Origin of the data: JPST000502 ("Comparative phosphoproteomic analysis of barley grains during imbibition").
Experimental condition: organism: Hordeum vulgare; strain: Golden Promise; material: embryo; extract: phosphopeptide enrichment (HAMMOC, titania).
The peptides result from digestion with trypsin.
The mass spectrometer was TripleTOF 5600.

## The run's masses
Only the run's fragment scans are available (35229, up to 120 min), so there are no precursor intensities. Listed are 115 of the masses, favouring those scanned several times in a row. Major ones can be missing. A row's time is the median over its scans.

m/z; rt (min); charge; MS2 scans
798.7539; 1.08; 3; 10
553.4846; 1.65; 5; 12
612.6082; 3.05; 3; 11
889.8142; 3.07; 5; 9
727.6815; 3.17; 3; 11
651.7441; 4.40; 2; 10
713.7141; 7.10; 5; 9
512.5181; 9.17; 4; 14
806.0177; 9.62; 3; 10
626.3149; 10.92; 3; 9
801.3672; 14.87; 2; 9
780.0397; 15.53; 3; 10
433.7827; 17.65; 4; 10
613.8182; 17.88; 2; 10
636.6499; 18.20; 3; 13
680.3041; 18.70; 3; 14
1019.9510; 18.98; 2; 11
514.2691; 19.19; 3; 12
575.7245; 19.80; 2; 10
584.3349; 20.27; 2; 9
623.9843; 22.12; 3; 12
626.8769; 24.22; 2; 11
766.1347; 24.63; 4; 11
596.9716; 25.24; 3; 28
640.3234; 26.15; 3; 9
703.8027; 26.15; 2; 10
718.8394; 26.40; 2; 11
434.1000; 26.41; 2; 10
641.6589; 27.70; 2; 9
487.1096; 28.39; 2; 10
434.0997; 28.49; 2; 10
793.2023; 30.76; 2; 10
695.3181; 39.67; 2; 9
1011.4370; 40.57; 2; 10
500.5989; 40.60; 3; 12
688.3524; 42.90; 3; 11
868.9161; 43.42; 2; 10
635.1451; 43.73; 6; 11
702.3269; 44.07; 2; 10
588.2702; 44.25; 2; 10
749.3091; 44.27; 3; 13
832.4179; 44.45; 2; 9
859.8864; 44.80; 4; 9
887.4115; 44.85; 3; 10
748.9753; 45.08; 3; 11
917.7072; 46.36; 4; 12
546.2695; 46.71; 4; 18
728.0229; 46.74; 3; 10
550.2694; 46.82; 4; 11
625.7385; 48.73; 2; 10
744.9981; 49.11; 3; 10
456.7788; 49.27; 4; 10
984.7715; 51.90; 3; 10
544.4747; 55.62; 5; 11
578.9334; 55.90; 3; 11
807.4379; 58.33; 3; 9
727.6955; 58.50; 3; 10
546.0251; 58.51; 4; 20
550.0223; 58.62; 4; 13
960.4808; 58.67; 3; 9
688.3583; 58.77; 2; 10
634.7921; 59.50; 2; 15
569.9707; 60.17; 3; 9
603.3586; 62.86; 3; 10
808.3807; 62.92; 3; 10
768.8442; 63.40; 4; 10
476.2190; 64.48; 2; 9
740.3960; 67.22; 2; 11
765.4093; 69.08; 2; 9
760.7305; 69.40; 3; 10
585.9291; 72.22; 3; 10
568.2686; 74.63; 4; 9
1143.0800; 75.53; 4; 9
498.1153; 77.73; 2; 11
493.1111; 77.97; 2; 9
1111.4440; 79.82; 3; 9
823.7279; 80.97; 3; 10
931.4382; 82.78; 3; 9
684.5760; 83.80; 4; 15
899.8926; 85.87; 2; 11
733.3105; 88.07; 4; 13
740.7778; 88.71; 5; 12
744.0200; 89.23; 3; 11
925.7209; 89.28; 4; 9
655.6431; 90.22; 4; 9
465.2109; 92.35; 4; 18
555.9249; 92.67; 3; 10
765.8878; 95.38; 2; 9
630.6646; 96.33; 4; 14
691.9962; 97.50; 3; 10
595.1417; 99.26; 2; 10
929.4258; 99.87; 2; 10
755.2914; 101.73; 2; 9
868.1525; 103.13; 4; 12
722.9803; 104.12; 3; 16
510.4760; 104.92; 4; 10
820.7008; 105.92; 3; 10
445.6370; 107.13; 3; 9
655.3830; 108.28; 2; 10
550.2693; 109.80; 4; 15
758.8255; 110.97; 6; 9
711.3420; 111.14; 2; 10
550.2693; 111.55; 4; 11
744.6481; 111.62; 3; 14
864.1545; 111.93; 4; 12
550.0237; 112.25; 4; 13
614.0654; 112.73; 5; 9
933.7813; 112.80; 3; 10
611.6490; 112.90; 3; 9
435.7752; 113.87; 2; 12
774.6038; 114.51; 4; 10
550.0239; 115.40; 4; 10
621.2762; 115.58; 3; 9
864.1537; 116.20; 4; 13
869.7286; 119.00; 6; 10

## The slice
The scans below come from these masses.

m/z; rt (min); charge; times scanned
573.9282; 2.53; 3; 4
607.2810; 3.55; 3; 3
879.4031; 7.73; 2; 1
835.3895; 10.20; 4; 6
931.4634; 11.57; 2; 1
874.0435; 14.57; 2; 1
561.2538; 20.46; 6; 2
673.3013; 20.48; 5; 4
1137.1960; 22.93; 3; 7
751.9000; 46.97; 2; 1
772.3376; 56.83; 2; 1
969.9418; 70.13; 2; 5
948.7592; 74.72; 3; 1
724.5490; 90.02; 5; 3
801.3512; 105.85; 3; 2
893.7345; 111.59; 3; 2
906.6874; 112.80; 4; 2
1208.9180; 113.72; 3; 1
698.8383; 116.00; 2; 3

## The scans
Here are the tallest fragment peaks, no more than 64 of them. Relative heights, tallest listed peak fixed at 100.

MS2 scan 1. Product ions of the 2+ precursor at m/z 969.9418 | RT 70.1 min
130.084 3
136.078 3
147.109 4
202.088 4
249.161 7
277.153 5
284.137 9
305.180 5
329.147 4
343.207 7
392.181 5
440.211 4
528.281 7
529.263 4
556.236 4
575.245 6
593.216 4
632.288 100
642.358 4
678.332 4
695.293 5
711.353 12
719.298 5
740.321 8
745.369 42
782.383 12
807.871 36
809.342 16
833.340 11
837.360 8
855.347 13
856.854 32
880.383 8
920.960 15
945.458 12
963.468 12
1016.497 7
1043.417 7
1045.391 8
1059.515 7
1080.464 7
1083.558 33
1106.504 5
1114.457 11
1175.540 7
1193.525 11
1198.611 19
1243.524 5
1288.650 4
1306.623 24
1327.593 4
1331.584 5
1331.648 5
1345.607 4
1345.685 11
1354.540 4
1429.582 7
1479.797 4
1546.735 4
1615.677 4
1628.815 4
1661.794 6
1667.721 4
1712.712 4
Fragment assignments: 343.207 is y(3) +APR; 528.281 is y(5) +AN; 695.293 is y(6) +S(ph); 809.342 is y(8) +GG; 880.383 is y(9) +A; 1043.417 is y(10) +Y; 1114.457 is y(11) +A; 1243.524 is y(12) +E; 1429.582 is y(14) +GE; 1615.677 is y(15) +W; 1712.712 is y(16) +P; 856.854 is y(16)++; 1059.515 is b(9); 1667.721 is b(16); 711.353 is y(8)-H3PO4; 782.383 is y(9)-H3PO4; 945.458 is y(10)-H3PO4; 1016.497 is y(11)-H3PO4; 1354.540 is y(13)-H2O; 1331.584 is y(14)-H3PO4; 807.871 is y(16)-H3PO4++; 920.960 is prec-H3PO4++; 136.078 is Y immonium
First choice: ILPWGEEAYAGGS(ph)ANAPR (confidence 99%)

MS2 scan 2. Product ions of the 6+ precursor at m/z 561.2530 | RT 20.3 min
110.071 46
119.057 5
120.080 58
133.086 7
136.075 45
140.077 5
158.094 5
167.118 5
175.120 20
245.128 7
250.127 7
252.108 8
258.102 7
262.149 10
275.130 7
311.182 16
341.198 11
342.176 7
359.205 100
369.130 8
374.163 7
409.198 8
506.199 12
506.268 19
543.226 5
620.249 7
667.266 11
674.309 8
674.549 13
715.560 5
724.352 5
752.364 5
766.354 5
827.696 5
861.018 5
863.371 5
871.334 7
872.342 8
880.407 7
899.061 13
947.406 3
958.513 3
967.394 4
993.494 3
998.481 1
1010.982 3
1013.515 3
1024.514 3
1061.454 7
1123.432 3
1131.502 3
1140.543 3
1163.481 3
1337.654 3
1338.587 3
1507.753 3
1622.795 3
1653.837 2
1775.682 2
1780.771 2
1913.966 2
Fragment assignments: 175.120 is y(1) +R; 262.149 is y(2) +S; 359.205 is y(3) +P; 506.268 is y(4) +F; 1140.543 is y(9); 369.130 is b(3) +C(cam)AH; 506.199 is b(4) +H; 871.334 is b(7) +NNH; 1123.432 is b(9) +HD; 827.696 is b(20)+++; 158.094 is y(1)-NH3; 245.128 is y(2)-NH3; 341.198 is y(3)-H2O; 342.176 is y(3)-NH3; 766.354 is y(6)-NH3; 993.494 is y(8)-H2O; 967.394 is b(16)-H2O++; 1338.587 is b(22)-H2O++; 409.198 is int(HRD); 110.071 is H immonium; 120.080 is F immonium; 136.075 is Y immonium
First choice: C(cam)AHHNNHHDGLM(ox)NFIHRDEEVNYFPSR (confidence 90%)

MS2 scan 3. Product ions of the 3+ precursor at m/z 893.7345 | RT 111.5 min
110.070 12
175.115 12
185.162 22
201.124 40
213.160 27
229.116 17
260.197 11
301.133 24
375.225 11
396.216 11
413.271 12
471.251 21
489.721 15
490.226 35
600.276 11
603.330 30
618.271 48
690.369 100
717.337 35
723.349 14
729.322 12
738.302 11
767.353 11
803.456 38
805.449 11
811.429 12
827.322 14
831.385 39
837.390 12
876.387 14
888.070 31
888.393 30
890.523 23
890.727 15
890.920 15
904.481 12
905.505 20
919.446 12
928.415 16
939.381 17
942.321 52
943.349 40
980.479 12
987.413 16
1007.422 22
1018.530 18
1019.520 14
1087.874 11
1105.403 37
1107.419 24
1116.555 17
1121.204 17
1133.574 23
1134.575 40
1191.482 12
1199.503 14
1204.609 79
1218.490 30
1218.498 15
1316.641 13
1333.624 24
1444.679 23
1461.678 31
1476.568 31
Fragment assignments: 260.197 is y(2) +IK; 375.225 is y(3) +D; 603.330 is y(5) +LD; 690.369 is y(6) +S; 803.456 is y(7) +I; 904.481 is y(8) +T; 1018.530 is y(9) +N; 1133.574 is y(10) +D; 1204.609 is y(11) +A; 1333.624 is y(12) +E; 1461.678 is y(13) +Q; 827.322 is b(7); 942.321 is b(8) +D; 1105.403 is b(9) +Y; 1218.490 is b(10) +L; 738.302 is b(12)++ +QE; 1116.555 is y(10)-NH3; 1316.641 is y(12)-NH3; 1444.679 is y(13)-NH3; 729.322 is b(7)-H3PO4; 1007.422 is b(9)-H3PO4; 888.070 is prec-NH3+++; 201.124 is int(IS)
First choice: RGS(ph)ADM(ox)LDYLQEADNTISLDDIK (confidence 80%); RGSADM(ox)LDY(ph)LQEADNTISLDDIK (confidence 15%)
Localization is not certain.

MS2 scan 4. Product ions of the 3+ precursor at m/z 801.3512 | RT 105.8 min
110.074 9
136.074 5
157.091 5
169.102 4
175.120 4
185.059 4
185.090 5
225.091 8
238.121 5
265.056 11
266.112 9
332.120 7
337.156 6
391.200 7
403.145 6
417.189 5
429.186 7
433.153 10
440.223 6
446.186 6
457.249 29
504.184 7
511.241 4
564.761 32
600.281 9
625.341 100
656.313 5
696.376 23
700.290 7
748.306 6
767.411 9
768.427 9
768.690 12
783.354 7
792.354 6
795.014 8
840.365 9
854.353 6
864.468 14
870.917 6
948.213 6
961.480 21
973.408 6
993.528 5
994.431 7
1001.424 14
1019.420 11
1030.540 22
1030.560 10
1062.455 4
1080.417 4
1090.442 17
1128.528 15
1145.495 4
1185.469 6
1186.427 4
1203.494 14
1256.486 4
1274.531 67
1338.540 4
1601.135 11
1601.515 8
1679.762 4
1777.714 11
Fragment assignments: 175.120 is y(1) +R; 457.249 is y(4) +PGQ; 625.341 is y(6) +PA; 696.376 is y(7) +A; 767.411 is y(8) +A; 864.468 is y(9) +P; 1128.528 is y(11) +PS(ph); 564.761 is y(11)++; 600.281 is y(12)++ +A; 185.090 is b(2) +SP; 1001.424 is b(10); 1203.494 is b(12) +SD; 1274.531 is b(13) +A; 1777.714 is b(18); 973.408 is b(20)++ +PA; 440.223 is y(4)-NH3; 1030.540 is y(11)-H3PO4; 792.354 is y(16)-H2O++; 783.354 is b(8)-H2O; 1185.469 is b(12)-H2O; 1679.762 is b(18)-H3PO4; 840.365 is b(18)-H3PO4++; 768.690 is prec-H3PO4+++; 265.056 is int(PS(ph)); 403.145 is int(AESD); 429.186 is int(HSGF); 504.184 is int(PS(ph)PAA); 110.074 is H immonium
First choice: SPHSGFSTAESDAPS(ph)PAAPAPGQR (confidence 90%)

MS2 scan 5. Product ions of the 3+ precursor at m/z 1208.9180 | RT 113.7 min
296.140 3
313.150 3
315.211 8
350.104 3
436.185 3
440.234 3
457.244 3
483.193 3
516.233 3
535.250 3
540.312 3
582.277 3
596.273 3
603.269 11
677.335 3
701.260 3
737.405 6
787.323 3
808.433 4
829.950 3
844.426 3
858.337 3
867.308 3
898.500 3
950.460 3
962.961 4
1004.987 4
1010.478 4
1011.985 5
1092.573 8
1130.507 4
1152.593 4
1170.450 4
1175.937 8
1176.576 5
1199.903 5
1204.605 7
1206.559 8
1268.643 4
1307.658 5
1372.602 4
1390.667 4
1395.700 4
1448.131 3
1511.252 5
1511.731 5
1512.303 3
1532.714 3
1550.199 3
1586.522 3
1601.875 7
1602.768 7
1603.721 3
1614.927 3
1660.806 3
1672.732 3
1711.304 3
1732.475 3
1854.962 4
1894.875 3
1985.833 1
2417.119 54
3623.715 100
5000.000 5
Fragment assignments: 737.405 is y(7); 808.433 is y(8) +A; 1092.573 is y(12); 1307.658 is y(14) +TN; 1854.962 is y(19); 1511.252 is y(30)++; 603.269 is b(5); 1390.667 is b(13); 1602.768 is b(15) +PD; 962.961 is b(19)-H3PO4++; 1175.937 is prec-H3PO4+++; 3623.715 is prec
First choice: APT(ph)PRPPPPASLQPDS(ph)PGVFFTNAAAAAPLGSAHR selected as M+1 (confidence 85%); something unlisted (confidence 15%)

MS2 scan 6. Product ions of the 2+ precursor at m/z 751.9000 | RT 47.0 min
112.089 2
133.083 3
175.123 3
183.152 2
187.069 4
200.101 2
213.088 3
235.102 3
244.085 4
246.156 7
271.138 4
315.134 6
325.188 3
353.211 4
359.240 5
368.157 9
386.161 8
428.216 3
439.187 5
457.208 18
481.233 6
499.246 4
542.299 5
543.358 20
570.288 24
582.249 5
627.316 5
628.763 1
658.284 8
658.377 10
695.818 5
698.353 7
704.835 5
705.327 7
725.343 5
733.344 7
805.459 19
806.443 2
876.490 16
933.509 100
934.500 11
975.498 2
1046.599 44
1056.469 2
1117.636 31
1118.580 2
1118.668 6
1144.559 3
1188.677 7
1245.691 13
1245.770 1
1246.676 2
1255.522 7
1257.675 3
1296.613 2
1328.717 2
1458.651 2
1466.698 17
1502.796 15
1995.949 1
Fragment assignments: 246.156 is y(2) +AR; 359.240 is y(3) +L; 543.358 is y(5) +AL; 658.377 is y(6) +D; 805.459 is y(7) +F; 876.490 is y(8) +A; 933.509 is y(9) +G; 1046.599 is y(10) +L; 1117.636 is y(11) +A; 1188.677 is y(12) +A; 1245.691 is y(13) +G; 187.069 is b(2) +DA; 315.134 is b(4) +AG; 386.161 is b(5) +A; 457.208 is b(6) +A; 570.288 is b(7) +L; 627.316 is b(8) +G; 698.353 is b(9) +A; 1144.559 is b(13); 368.157 is b(5)-H2O; 439.187 is b(6)-H2O; 1502.796 is prec; 200.101 is int(AAG); 271.138 is int(AAGA)
First choice: DAAGAALGAFDALLAR (confidence 99%)

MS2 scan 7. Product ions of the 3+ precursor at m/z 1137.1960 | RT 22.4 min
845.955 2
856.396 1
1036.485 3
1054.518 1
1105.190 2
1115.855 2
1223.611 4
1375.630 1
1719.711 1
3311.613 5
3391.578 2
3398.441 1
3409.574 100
Fragment assignments: 1223.611 is y(11); 1054.518 is y(22)++; 1375.630 is y(28)++; 856.396 is b(8); 1719.711 is b(17); 1036.485 is b(10)-H3PO4; 1115.855 is prec-CH4SO+++
First choice: (ac)-ASSDEKPVPT(ph)PASTGGDGGPAGKPTTTSTM(ox)LLDK (confidence 55%); something unlisted (confidence 45%)

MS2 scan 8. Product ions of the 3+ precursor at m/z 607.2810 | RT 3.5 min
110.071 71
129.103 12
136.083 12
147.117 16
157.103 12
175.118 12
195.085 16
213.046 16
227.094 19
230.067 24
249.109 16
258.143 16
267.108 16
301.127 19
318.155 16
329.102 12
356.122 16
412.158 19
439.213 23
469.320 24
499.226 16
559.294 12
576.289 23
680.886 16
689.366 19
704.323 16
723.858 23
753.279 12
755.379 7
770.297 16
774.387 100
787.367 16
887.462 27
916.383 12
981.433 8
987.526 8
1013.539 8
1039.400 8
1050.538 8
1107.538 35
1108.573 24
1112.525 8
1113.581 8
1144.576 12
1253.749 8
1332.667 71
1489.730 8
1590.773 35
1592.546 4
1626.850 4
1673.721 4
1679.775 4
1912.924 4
Fragment assignments: 439.213 is y(3) +YEK; 774.387 is y(6) +PTH; 887.462 is y(7) +L; 1050.538 is y(8) +Y; 1107.538 is y(9) +G; 1332.667 is y(11) +PQ; 723.858 is y(12)++ +N; 1590.773 is y(14) +GS; 770.297 is b(8); 1673.721 is b(15); 129.103 is y(1)-H2O; 258.143 is y(2)-H2O; 787.367 is y(14)-NH3++; 356.122 is b(4)-H2O; 753.279 is b(8)-NH3; 559.294 is int(PQGYL); 110.071 is H immonium
First choice: DNGSNPQGYLPTHYEK (confidence 99%)

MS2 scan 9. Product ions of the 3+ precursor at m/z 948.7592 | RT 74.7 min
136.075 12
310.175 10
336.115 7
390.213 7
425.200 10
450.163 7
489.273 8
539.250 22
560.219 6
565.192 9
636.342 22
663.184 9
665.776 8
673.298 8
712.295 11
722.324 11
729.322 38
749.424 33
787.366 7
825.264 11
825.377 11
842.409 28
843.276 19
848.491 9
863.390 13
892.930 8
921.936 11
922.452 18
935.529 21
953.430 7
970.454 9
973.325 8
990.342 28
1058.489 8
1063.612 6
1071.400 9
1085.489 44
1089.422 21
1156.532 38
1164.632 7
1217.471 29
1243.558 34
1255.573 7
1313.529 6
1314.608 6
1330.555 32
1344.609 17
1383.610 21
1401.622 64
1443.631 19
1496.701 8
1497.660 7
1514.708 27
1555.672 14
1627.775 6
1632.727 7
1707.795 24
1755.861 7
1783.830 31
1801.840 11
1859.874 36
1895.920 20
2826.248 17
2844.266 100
Fragment assignments: 310.175 is y(2) +YK; 425.200 is y(3) +D; 539.250 is y(4) +N; 729.322 is y(5) +W(kyn); 842.409 is y(6) +L; 970.454 is y(7) +Q; 1085.489 is y(8) +D; 1156.532 is y(9) +A; 1243.558 is y(10) +S; 1344.609 is y(11) +T; 1401.622 is y(12) +G; 1514.708 is y(13) +L; 1627.775 is y(14) +I; 1755.861 is y(15) +Q; 336.115 is b(3) +DGY; 450.163 is b(4) +N; 565.192 is b(5) +D; 843.276 is b(7) +DY; 990.342 is b(8) +F; 1089.422 is b(9) +V; 1217.471 is b(10) +Q; 1330.555 is b(11) +I; 1443.631 is b(12) +L; 712.295 is y(5)-NH3; 825.377 is y(6)-NH3; 953.430 is y(7)-NH3; 1383.610 is y(12)-H2O; 1496.701 is y(13)-H2O; 1497.660 is y(13)-NH3; 663.184 is b(6)-NH3; 825.264 is b(7)-H2O; 973.325 is b(8)-NH3; 1071.400 is b(9)-H2O; 1313.529 is b(11)-NH3; 2844.266 is prec; 136.075 is Y immonium
First choice: DGYNDDYFVQILGTSADQLW(kyn)NDYK (confidence 90%)

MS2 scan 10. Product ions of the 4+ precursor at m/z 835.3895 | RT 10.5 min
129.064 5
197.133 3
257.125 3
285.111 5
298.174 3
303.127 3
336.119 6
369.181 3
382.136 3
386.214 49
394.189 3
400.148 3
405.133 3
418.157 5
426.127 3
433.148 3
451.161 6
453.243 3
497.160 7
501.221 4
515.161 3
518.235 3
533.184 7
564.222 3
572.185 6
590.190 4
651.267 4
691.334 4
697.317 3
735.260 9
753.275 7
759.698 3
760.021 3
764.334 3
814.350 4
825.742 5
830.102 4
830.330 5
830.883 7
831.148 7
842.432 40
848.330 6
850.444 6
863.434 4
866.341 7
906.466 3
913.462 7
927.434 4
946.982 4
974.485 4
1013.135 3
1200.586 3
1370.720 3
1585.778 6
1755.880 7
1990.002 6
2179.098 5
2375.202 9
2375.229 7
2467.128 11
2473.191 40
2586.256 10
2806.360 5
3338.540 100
Fragment assignments: 386.214 is y(4); 927.434 is y(19)++; 759.698 is y(24)+++; 2473.191 is y(26) +PV; 2586.256 is y(27) +L; 2806.360 is y(29) +GY; 129.064 is b(2) +AG; 303.127 is b(4) +SS; 418.157 is b(5) +D; 533.184 is b(6) +D; 753.275 is b(8) +GY; 866.341 is b(9) +L; 760.021 is b(25)+++; 369.181 is y(4)-NH3; 1585.778 is y(17)-H3PO4; 1755.880 is y(19)-H3PO4; 946.982 is y(20)-H3PO4++; 2179.098 is y(24)-H3PO4; 2375.202 is y(26)-H3PO4; 400.148 is b(5)-H2O; 572.185 is b(7)-H2O; 735.260 is b(8)-H2O; 848.330 is b(9)-H2O; 830.883 is prec-H2O++++; 831.148 is prec-NH3++++; 3338.540 is prec; 298.174 is int(PVT); 336.119 is int(DGY)
First choice: AGSSDDGYLPVTGAGHAVGEGGGHQLPARGT(ph)PGGR (confidence 90%)

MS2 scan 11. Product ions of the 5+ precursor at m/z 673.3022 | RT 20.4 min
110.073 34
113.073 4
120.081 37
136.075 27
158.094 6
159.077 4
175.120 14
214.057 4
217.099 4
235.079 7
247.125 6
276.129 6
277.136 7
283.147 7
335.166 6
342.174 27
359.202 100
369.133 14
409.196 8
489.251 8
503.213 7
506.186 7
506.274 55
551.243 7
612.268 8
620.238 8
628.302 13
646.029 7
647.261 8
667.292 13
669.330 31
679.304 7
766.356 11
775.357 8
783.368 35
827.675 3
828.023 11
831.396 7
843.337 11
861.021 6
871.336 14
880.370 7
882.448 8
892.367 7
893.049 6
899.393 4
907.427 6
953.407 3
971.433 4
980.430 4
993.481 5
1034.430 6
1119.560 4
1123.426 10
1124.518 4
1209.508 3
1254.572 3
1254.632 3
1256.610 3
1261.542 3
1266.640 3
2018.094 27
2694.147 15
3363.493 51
The same neutral mass as scan 2, at another charge and at about the same time. Shared peaks include scan 2's b(3), b(7), b(9), y(1), y(3) and y(4).
Fragment assignments: 175.120 is y(1) +R; 359.202 is y(3) +PS; 506.274 is y(4) +F; 669.330 is y(5) +Y; 335.166 is y(5)++; 783.368 is y(6) +N; 882.448 is y(7) +V; 831.396 is y(13)++; 369.133 is b(3) +C(cam)AH; 506.186 is b(4) +H; 620.238 is b(5) +N; 871.336 is b(7) +NH; 1123.426 is b(9) +HD; 647.261 is b(11)++ +GL; 827.675 is b(20)+++; 2694.147 is b(22) +VN; 1034.430 is b(25)+++ +YFP; 158.094 is y(1)-NH3; 342.174 is y(3)-NH3; 489.251 is y(4)-NH3; 766.356 is y(6)-NH3; 993.481 is y(8)-H2O; 843.337 is a(7); 409.196 is int(HRD); 110.073 is H immonium; 120.081 is F immonium; 136.075 is Y immonium
First choice: C(cam)AHHNNHHDGLM(ox)NFIHRDEEVNYFPSR (confidence 99%)

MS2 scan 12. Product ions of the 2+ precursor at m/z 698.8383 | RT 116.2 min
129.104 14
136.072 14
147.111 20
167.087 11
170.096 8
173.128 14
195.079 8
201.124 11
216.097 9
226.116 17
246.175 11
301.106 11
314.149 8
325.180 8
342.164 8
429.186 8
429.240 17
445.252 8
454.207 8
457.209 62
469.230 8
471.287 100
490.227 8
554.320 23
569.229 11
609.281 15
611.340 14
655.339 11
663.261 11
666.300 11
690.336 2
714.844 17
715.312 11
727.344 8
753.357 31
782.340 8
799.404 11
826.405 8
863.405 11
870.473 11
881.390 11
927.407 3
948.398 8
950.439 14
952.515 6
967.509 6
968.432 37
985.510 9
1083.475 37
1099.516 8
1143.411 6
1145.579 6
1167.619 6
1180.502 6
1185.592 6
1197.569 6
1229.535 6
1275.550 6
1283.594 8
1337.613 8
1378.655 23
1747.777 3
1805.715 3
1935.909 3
Fragment assignments: 147.111 is y(1) +K; 471.287 is y(4) +PQV; 753.357 is y(6) +TT(ph); 968.432 is y(8) +SQ; 1083.475 is y(9) +D; 1283.594 is y(11) +SL; 201.124 is b(2) +LS; 429.240 is b(4) +LD; 129.104 is y(1)-H2O; 554.320 is y(5)-H3PO4; 863.405 is y(7)-H2O; 870.473 is y(8)-H3PO4; 950.439 is y(8)-H2O; 985.510 is y(9)-H3PO4; 1185.592 is y(11)-H3PO4; 173.128 is a(2); 690.336 is prec-NH3++; 216.097 is int(SQ)
First choice: LSLDSQTT(ph)PQVK (confidence 80%); LSLDSQT(ph)TPQVK (confidence 15%)
Localization is not certain.

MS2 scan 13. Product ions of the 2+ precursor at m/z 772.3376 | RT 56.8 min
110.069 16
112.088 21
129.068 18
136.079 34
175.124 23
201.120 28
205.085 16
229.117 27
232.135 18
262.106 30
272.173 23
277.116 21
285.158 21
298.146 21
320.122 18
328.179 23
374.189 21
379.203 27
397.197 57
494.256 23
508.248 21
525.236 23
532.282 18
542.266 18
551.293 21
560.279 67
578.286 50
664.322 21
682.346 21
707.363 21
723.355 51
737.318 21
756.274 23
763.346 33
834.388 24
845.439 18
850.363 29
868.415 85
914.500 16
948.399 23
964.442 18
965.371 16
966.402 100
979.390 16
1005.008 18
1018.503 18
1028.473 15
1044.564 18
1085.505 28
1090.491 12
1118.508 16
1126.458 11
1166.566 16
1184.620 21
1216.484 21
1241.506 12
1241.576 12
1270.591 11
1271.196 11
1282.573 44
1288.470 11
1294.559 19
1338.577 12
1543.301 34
Fragment assignments: 205.085 is y(2) +AD; 262.106 is y(3) +G; 966.402 is y(11); 1216.484 is y(13) +SY; 229.117 is b(2) +EV; 578.286 is b(5) +VSY; 845.439 is b(8) +PLG; 1282.573 is b(13); 868.415 is y(11)-H3PO4; 948.399 is y(11)-H2O; 1118.508 is y(13)-H3PO4; 560.279 is b(5)-H2O; 1085.505 is b(12)-H3PO4; 201.120 is a(2); 723.355 is prec-H3PO4++; 763.346 is prec-H2O++; 285.158 is int(GVGA)
First choice: EVVSYPLGGS(ph)GGVGAD (confidence 90%)

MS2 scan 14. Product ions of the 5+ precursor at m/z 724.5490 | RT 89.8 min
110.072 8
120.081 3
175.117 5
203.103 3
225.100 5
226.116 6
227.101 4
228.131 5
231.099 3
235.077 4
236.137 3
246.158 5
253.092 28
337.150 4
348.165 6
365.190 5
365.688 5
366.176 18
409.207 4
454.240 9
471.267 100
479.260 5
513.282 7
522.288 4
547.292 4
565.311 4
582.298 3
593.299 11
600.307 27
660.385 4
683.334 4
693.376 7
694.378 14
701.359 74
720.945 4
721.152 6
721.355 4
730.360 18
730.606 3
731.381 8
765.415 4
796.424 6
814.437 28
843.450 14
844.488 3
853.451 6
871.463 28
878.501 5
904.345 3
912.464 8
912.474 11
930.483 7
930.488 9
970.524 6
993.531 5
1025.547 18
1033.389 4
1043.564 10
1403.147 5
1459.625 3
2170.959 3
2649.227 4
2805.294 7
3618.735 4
Fragment assignments: 175.117 is y(1) +R; 246.158 is y(2) +A; 471.267 is y(4) +PQ; 236.137 is y(4)++; 600.307 is y(5) +E; 701.359 is y(6) +T; 814.437 is y(7) +L; 871.463 is y(8) +G; 970.524 is y(9) +V; 253.092 is b(2) +DH; 366.176 is b(3) +I; 479.260 is b(4) +L; 593.299 is b(5) +N; 730.360 is b(6) +H; 365.688 is b(6)++; 843.450 is b(7) +L; 930.483 is b(8) +S; 1043.564 is b(9) +I; 522.288 is b(9)++; 2649.227 is b(21); 2805.294 is b(23) +VG; 1403.147 is b(23)++; 454.240 is y(4)-NH3; 582.298 is y(5)-H2O; 683.334 is y(6)-H2O; 796.424 is y(7)-H2O; 853.451 is y(8)-H2O; 348.165 is b(3)-H2O; 912.464 is b(8)-H2O; 1025.547 is b(9)-H2O; 513.282 is b(9)-H2O++; 225.100 is a(2); 565.311 is a(5); 720.945 is prec-H2O^5; 721.152 is prec-NH3^5; 203.103 is int(TE-CO); 226.116 is int(PQ); 227.101 is int(PE); 231.099 is int(TE); 365.190 is int(LNH); 110.072 is H immonium; 120.081 is F immonium; 721.355 is prec-NH3^5 iso1
First choice: DHILNHLSIPAAC(gsh)FTHPEISM(ox)VGLTEPQAR (confidence 70%); something unlisted (confidence 30%)

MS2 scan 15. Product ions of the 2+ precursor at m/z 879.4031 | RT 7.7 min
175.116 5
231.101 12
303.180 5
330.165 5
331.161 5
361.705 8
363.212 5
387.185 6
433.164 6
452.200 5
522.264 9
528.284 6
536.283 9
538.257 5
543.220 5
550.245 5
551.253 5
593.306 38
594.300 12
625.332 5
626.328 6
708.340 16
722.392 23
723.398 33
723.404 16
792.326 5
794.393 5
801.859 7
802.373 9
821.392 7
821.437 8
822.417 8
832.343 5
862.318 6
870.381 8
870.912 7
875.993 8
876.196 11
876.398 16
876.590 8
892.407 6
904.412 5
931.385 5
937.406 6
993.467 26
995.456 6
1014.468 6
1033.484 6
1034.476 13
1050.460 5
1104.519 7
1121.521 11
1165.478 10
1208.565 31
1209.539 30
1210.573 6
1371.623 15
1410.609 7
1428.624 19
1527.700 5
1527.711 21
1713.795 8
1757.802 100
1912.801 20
Fragment assignments: 175.116 is y(1) +R; 536.283 is y(4) +PTY; 593.306 is y(5) +G; 708.340 is y(6) +D; 993.467 is y(9) +GDL; 1121.521 is y(10) +Q; 1208.565 is y(11) +S; 1371.623 is y(12) +Y; 1428.624 is y(13) +G; 1527.711 is y(14) +V; 231.101 is b(2) +TE; 330.165 is b(3) +V; 387.185 is b(4) +G; 550.245 is b(5) +Y; 937.406 is b(9); 1050.460 is b(10) +L; 1165.478 is b(11) +D; 1410.609 is y(13)-H2O; 870.381 is prec-H2O++; 1757.802 is prec
First choice: TEVGYSQGDLDGPTYR (confidence 99%)

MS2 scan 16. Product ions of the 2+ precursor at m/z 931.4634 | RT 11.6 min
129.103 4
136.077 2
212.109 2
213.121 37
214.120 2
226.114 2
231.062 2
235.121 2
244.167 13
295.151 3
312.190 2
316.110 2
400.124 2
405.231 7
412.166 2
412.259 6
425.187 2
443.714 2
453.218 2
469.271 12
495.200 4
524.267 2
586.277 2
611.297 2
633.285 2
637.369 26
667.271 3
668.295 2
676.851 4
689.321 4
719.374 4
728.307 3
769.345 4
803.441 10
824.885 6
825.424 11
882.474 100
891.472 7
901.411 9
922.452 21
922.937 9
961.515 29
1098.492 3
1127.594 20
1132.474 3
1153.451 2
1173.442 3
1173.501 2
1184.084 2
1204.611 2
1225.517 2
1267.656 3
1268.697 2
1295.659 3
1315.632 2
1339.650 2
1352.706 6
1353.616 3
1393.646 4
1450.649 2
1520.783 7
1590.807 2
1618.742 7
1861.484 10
Fragment assignments: 244.167 is y(2) +PK; 412.259 is y(4) +PA; 469.271 is y(5) +G; 637.369 is y(7) +PA; 901.411 is y(9) +PS(ph); 405.231 is b(3) +TFR; 961.515 is b(9); 1393.646 is b(13); 1450.649 is b(14) +G; 1618.742 is b(16) +PA; 129.103 is y(1)-H2O; 803.441 is y(9)-H3PO4; 1127.594 is b(11)-H3PO4; 1295.659 is b(13)-H3PO4; 1352.706 is b(14)-H3PO4; 676.851 is b(14)-H3PO4++; 1520.783 is b(16)-H3PO4; 882.474 is prec-H3PO4++; 922.452 is prec-H2O++; 922.937 is prec-NH3++
First choice: TFRPGTTSLPS(ph)PAGPAPK (confidence 90%)

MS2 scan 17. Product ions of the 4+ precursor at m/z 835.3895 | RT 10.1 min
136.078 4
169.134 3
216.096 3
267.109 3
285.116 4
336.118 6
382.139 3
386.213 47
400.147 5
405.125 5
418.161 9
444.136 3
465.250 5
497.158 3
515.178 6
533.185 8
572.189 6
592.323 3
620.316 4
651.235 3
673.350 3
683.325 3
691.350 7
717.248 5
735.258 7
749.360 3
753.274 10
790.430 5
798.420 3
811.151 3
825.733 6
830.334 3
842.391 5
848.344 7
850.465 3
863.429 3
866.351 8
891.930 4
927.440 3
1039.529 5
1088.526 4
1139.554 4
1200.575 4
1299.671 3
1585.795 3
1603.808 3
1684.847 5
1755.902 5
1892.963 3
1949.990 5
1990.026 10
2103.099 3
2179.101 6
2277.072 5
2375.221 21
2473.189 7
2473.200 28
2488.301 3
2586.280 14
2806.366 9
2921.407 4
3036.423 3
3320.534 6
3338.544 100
Same precursor as scan 10 and at about the same time. Shared peaks include scan 10's b(6), b(8), b(9), y(4), y(19)++, y(26), y(27) and y(29).
Fragment assignments: 386.213 is y(4); 749.360 is y(15)++; 842.391 is y(17)++ +GE; 891.930 is y(18)++ +V; 927.440 is y(19)++ +A; 683.325 is y(21)+++ +GH; 1088.526 is y(23)++ +GA; 2277.072 is y(24) +T; 2473.189 is y(26) +PV; 2586.280 is y(27) +L; 2806.366 is y(29) +GY; 2921.407 is y(30) +D; 3036.423 is y(31) +D; 216.096 is b(3) +AGS; 418.161 is b(5) +SD; 533.185 is b(6) +D; 753.274 is b(8) +GY; 866.351 is b(9) +L; 850.465 is y(9)-H3PO4; 1585.795 is y(17)-H3PO4; 1684.847 is y(18)-H3PO4; 1755.902 is y(19)-H3PO4; 1892.963 is y(20)-H3PO4; 1949.990 is y(21)-H3PO4; 1039.529 is y(23)-H3PO4++; 2179.101 is y(24)-H3PO4; 2375.221 is y(26)-H3PO4; 2488.301 is y(27)-H3PO4; 285.116 is b(4)-H2O; 400.147 is b(5)-H2O; 515.178 is b(6)-H2O; 572.189 is b(7)-H2O; 735.258 is b(8)-H2O; 848.344 is b(9)-H2O; 3338.544 is prec; 336.118 is int(DGY); 405.125 is int(SSDD); 136.078 is Y immonium
First choice: AGSSDDGYLPVTGAGHAVGEGGGHQLPARGT(ph)PGGR (confidence 90%)

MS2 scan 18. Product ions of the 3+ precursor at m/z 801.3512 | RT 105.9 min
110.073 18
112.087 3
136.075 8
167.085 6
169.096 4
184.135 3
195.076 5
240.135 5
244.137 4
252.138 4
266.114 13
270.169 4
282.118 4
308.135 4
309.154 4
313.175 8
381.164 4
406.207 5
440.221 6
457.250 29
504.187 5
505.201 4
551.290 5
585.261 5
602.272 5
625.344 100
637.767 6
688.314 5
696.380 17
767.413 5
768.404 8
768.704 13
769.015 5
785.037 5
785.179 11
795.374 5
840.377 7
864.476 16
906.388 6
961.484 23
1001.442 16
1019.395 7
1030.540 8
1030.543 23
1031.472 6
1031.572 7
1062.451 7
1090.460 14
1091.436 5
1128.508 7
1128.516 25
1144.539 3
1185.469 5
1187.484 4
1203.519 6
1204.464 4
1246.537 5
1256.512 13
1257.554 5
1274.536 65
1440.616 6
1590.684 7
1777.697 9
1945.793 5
Same precursor as scan 4 and at about the same time. The peaks in common include that scan's b(13), b(18), y(4), y(6), y(7), y(8), y(9) and y(11).
Fragment assignments: 457.250 is y(4); 625.344 is y(6) +PA; 313.175 is y(6)++; 696.380 is y(7) +A; 767.413 is y(8) +A; 864.476 is y(9) +P; 1031.472 is y(10) +S(ph); 1128.516 is y(11) +P; 1001.442 is b(10); 1274.536 is b(13) +SDA; 637.767 is b(13)++; 1777.697 is b(18); 1945.793 is b(20) +PA; 440.221 is y(4)-NH3; 1030.543 is y(11)-H3PO4; 551.290 is y(12)-H3PO4++; 1185.469 is b(12)-H2O; 1256.512 is b(13)-H2O; 1440.616 is b(15)-H3PO4; 840.377 is b(18)-H3PO4++; 1246.537 is a(13); 768.704 is prec-H3PO4+++; 169.096 is int(AP); 240.135 is int(PAA); 282.118 is int(HSG); 504.187 is int(PS(ph)PAA); 110.073 is H immonium; 112.087 is R-NH3 immonium
First choice: SPHSGFSTAESDAPS(ph)PAAPAPGQR (confidence 90%)

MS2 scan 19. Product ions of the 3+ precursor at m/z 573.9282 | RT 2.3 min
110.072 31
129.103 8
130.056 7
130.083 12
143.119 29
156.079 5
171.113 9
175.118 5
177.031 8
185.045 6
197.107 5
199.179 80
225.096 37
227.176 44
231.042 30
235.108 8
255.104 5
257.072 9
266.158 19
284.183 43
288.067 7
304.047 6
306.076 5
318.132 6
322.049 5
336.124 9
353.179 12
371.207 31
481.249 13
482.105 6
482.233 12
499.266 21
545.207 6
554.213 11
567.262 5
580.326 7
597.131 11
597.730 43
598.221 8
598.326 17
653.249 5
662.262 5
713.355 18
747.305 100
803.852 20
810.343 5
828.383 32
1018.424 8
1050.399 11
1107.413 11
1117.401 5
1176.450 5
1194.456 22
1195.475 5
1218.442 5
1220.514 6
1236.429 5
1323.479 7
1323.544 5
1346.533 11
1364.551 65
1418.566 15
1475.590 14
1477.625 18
Fragment assignments: 371.207 is y(3) +SHK; 499.266 is y(4) +Q; 598.326 is y(5) +V; 713.355 is y(6) +D; 828.383 is y(7) +D; 1323.479 is y(9) +SC(gsh); 662.262 is y(9)++; 747.305 is y(11)++ +GI; 803.852 is y(12)++ +L; 227.176 is b(2) +LL; 129.103 is y(1)-H2O; 481.249 is y(4)-H2O; 482.233 is y(4)-NH3; 580.326 is y(5)-H2O; 1218.442 is y(8)-H2O; 653.249 is y(9)-H2O++; 1475.590 is y(11)-H2O; 1418.566 is b(11)-H2O; 199.179 is a(2); 143.119 is int(LG-CO); 171.113 is int(LG); 110.072 is H immonium
First choice: LLGISC(gsh)DDVQSHK (confidence 70%); LLGLSC(gsh)DDVQSHK (confidence 15%)
I/L variants: identical fragment masses.

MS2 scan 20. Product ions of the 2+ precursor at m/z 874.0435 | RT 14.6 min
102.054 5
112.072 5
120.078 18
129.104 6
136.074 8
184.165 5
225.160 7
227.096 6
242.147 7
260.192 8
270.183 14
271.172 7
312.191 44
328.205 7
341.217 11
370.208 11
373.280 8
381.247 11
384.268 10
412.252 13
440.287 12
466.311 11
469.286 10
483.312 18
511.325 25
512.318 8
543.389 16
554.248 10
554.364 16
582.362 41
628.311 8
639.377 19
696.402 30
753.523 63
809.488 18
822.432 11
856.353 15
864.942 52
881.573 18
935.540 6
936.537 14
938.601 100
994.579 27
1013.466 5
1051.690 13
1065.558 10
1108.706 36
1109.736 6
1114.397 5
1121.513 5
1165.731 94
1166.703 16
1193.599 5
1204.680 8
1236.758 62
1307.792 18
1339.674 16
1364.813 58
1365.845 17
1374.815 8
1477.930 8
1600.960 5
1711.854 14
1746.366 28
Fragment assignments: 260.192 is y(2) +IK; 373.280 is y(3) +L; 543.389 is y(5) +GL; 753.523 is y(7) +PL; 881.573 is y(8) +Q; 938.601 is y(9) +G; 1051.690 is y(10) +I; 1108.706 is y(11) +G; 1165.731 is y(12) +G; 1236.758 is y(13) +A; 1307.792 is y(14) +A; 1364.813 is y(15) +G; 1477.930 is y(16) +L; 270.183 is b(3) +VAV; 440.287 is b(5) +LG; 511.325 is b(6) +A; 582.362 is b(7) +A; 639.377 is b(8) +G; 696.402 is b(9) +G; 809.488 is b(10) +I; 994.579 is b(12) +GQ; 1374.815 is b(16); 1600.960 is b(18) +LI; 129.104 is y(1)-H2O; 554.364 is a(7); 341.217 is int(AVLG); 381.247 is int(PLGL)
First choice: VAVLGAAGGIGQPLGLLIK (confidence 99%)

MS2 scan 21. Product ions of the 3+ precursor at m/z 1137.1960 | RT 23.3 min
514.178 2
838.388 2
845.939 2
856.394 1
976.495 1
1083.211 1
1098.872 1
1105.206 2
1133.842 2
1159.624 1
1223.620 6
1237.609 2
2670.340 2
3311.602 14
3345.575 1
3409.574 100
Fragment assignments: 1223.620 is y(11); 845.939 is y(17)++; 1237.609 is y(26)++; 2670.340 is y(28) +PV; 1159.624 is y(11)-CH4SO; 514.178 is b(5)-H3PO4; 838.388 is b(8)-H3PO4; 3409.574 is prec
First choice: (ac)-ASS(ph)DEKPVPTPASTGGDGGPAGKPTTTSTM(ox)LLDK (confidence 30%); (ac)-AS(ph)SDEKPVPTPASTGGDGGPAGKPTTTSTM(ox)LLDK (confidence 25%); something unlisted (confidence 45%)
Localization is not certain.

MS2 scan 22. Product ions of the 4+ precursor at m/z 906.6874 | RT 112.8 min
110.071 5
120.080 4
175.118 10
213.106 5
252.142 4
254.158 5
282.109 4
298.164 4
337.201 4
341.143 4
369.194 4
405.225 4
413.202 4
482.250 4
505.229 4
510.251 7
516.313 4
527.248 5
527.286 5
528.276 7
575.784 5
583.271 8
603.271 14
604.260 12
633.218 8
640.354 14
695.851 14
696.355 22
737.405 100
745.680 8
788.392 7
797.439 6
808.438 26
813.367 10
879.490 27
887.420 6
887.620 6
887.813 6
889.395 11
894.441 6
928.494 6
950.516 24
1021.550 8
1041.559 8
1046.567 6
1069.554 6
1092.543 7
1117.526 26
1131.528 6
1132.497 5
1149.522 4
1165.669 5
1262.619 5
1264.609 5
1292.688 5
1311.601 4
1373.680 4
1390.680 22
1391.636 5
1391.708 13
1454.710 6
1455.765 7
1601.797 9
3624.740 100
Fragment assignments: 175.118 is y(1) +R; 640.354 is y(6); 737.405 is y(7) +P; 808.438 is y(8) +A; 879.490 is y(9) +A; 950.516 is y(10) +A; 1021.550 is y(11) +A; 1601.797 is y(16); 1117.526 is y(22)++; 603.271 is b(5); 894.441 is b(8) +PPP; 1262.619 is b(12); 1390.680 is b(13) +Q; 695.851 is b(13)++; 510.251 is y(5)-NH3; 1131.528 is b(11)-H2O; 1132.497 is b(11)-NH3; 1292.688 is b(13)-H3PO4; 1373.680 is b(13)-NH3; 341.143 is int(QPD); 110.071 is H immonium; 120.080 is F immonium; 696.355 is b(13)++ iso1
First choice: APT(ph)PRPPPPASLQPDS(ph)PGVFFTNAAAAAPLGSAHR (confidence 80%); APT(ph)PRPPPPASLQPDSPGVFFT(ph)NAAAAAPLGSAHR (confidence 5%); something unlisted (confidence 15%)
Localization is not certain.

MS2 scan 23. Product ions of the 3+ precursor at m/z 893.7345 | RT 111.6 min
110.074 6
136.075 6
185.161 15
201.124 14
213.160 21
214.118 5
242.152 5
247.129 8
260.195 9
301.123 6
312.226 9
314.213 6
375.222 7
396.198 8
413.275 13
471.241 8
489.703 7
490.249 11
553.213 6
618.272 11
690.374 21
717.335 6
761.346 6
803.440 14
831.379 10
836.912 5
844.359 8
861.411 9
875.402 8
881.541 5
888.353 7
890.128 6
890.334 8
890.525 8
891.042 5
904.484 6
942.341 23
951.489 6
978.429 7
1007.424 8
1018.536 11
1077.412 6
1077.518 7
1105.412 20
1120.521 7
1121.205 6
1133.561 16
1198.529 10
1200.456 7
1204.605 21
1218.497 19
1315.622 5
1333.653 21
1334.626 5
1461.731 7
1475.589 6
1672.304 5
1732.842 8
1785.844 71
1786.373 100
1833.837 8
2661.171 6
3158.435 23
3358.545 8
Fragment assignments: 260.195 is y(2) +IK; 375.222 is y(3) +D; 490.249 is y(4) +D; 690.374 is y(6) +SL; 803.440 is y(7) +I; 904.484 is y(8) +T; 1018.536 is y(9) +N; 1133.561 is y(10) +D; 1204.605 is y(11) +A; 1333.653 is y(12) +E; 1461.731 is y(13) +Q; 942.341 is b(8); 1105.412 is b(9) +Y; 553.213 is b(9)++; 1218.497 is b(10) +L; 1475.589 is b(12) +QE; 888.353 is b(15)++ +ADN; 1315.622 is y(12)-H2O; 844.359 is b(8)-H3PO4; 1007.424 is b(9)-H3PO4; 1120.521 is b(10)-H3PO4; 1200.456 is b(10)-H2O; 1077.412 is a(9); 136.075 is Y immonium
First choice: RGS(ph)ADM(ox)LDYLQEADNTISLDDIK (confidence 95%)

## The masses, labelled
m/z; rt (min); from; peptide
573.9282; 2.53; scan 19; LLGISC(gsh)DDVQSHK (I or L uncertain)
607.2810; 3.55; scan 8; DNGSNPQGYLPTHYEK
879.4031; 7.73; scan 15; TEVGYSQGDLDGPTYR
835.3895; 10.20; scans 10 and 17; AGSSDDGYLPVTGAGHAVGEGGGHQLPARGT(ph)PGGR
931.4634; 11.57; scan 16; TFRPGTTSLPS(ph)PAGPAPK
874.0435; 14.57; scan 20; VAVLGAAGGIGQPLGLLIK
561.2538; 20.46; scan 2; C(cam)AHHNNHHDGLM(ox)NFIHRDEEVNYFPSR
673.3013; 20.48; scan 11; C(cam)AHHNNHHDGLM(ox)NFIHRDEEVNYFPSR
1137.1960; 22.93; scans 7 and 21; (ac)-ASSDEKPVPT(ph)PASTGGDGGPAGKPTTTSTM(ox)LLDK (uncertain)
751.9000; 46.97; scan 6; DAAGAALGAFDALLAR
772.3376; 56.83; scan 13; EVVSYPLGGS(ph)GGVGAD
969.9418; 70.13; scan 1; ILPWGEEAYAGGS(ph)ANAPR
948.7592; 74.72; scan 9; DGYNDDYFVQILGTSADQLW(kyn)NDYK
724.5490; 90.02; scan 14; DHILNHLSIPAAC(gsh)FTHPEISM(ox)VGLTEPQAR (uncertain)
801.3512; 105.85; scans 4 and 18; SPHSGFSTAESDAPS(ph)PAAPAPGQR
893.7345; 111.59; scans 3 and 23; RGS(ph)ADM(ox)LDYLQEADNTISLDDIK
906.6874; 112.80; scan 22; APT(ph)PRPPPPASLQPDS(ph)PGVFFTNAAAAAPLGSAHR (site uncertain)
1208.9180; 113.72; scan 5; APT(ph)PRPPPPASLQPDS(ph)PGVFFTNAAAAAPLGSAHR selected as M+1
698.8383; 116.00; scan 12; LSLDSQTT(ph)PQVK (site uncertain)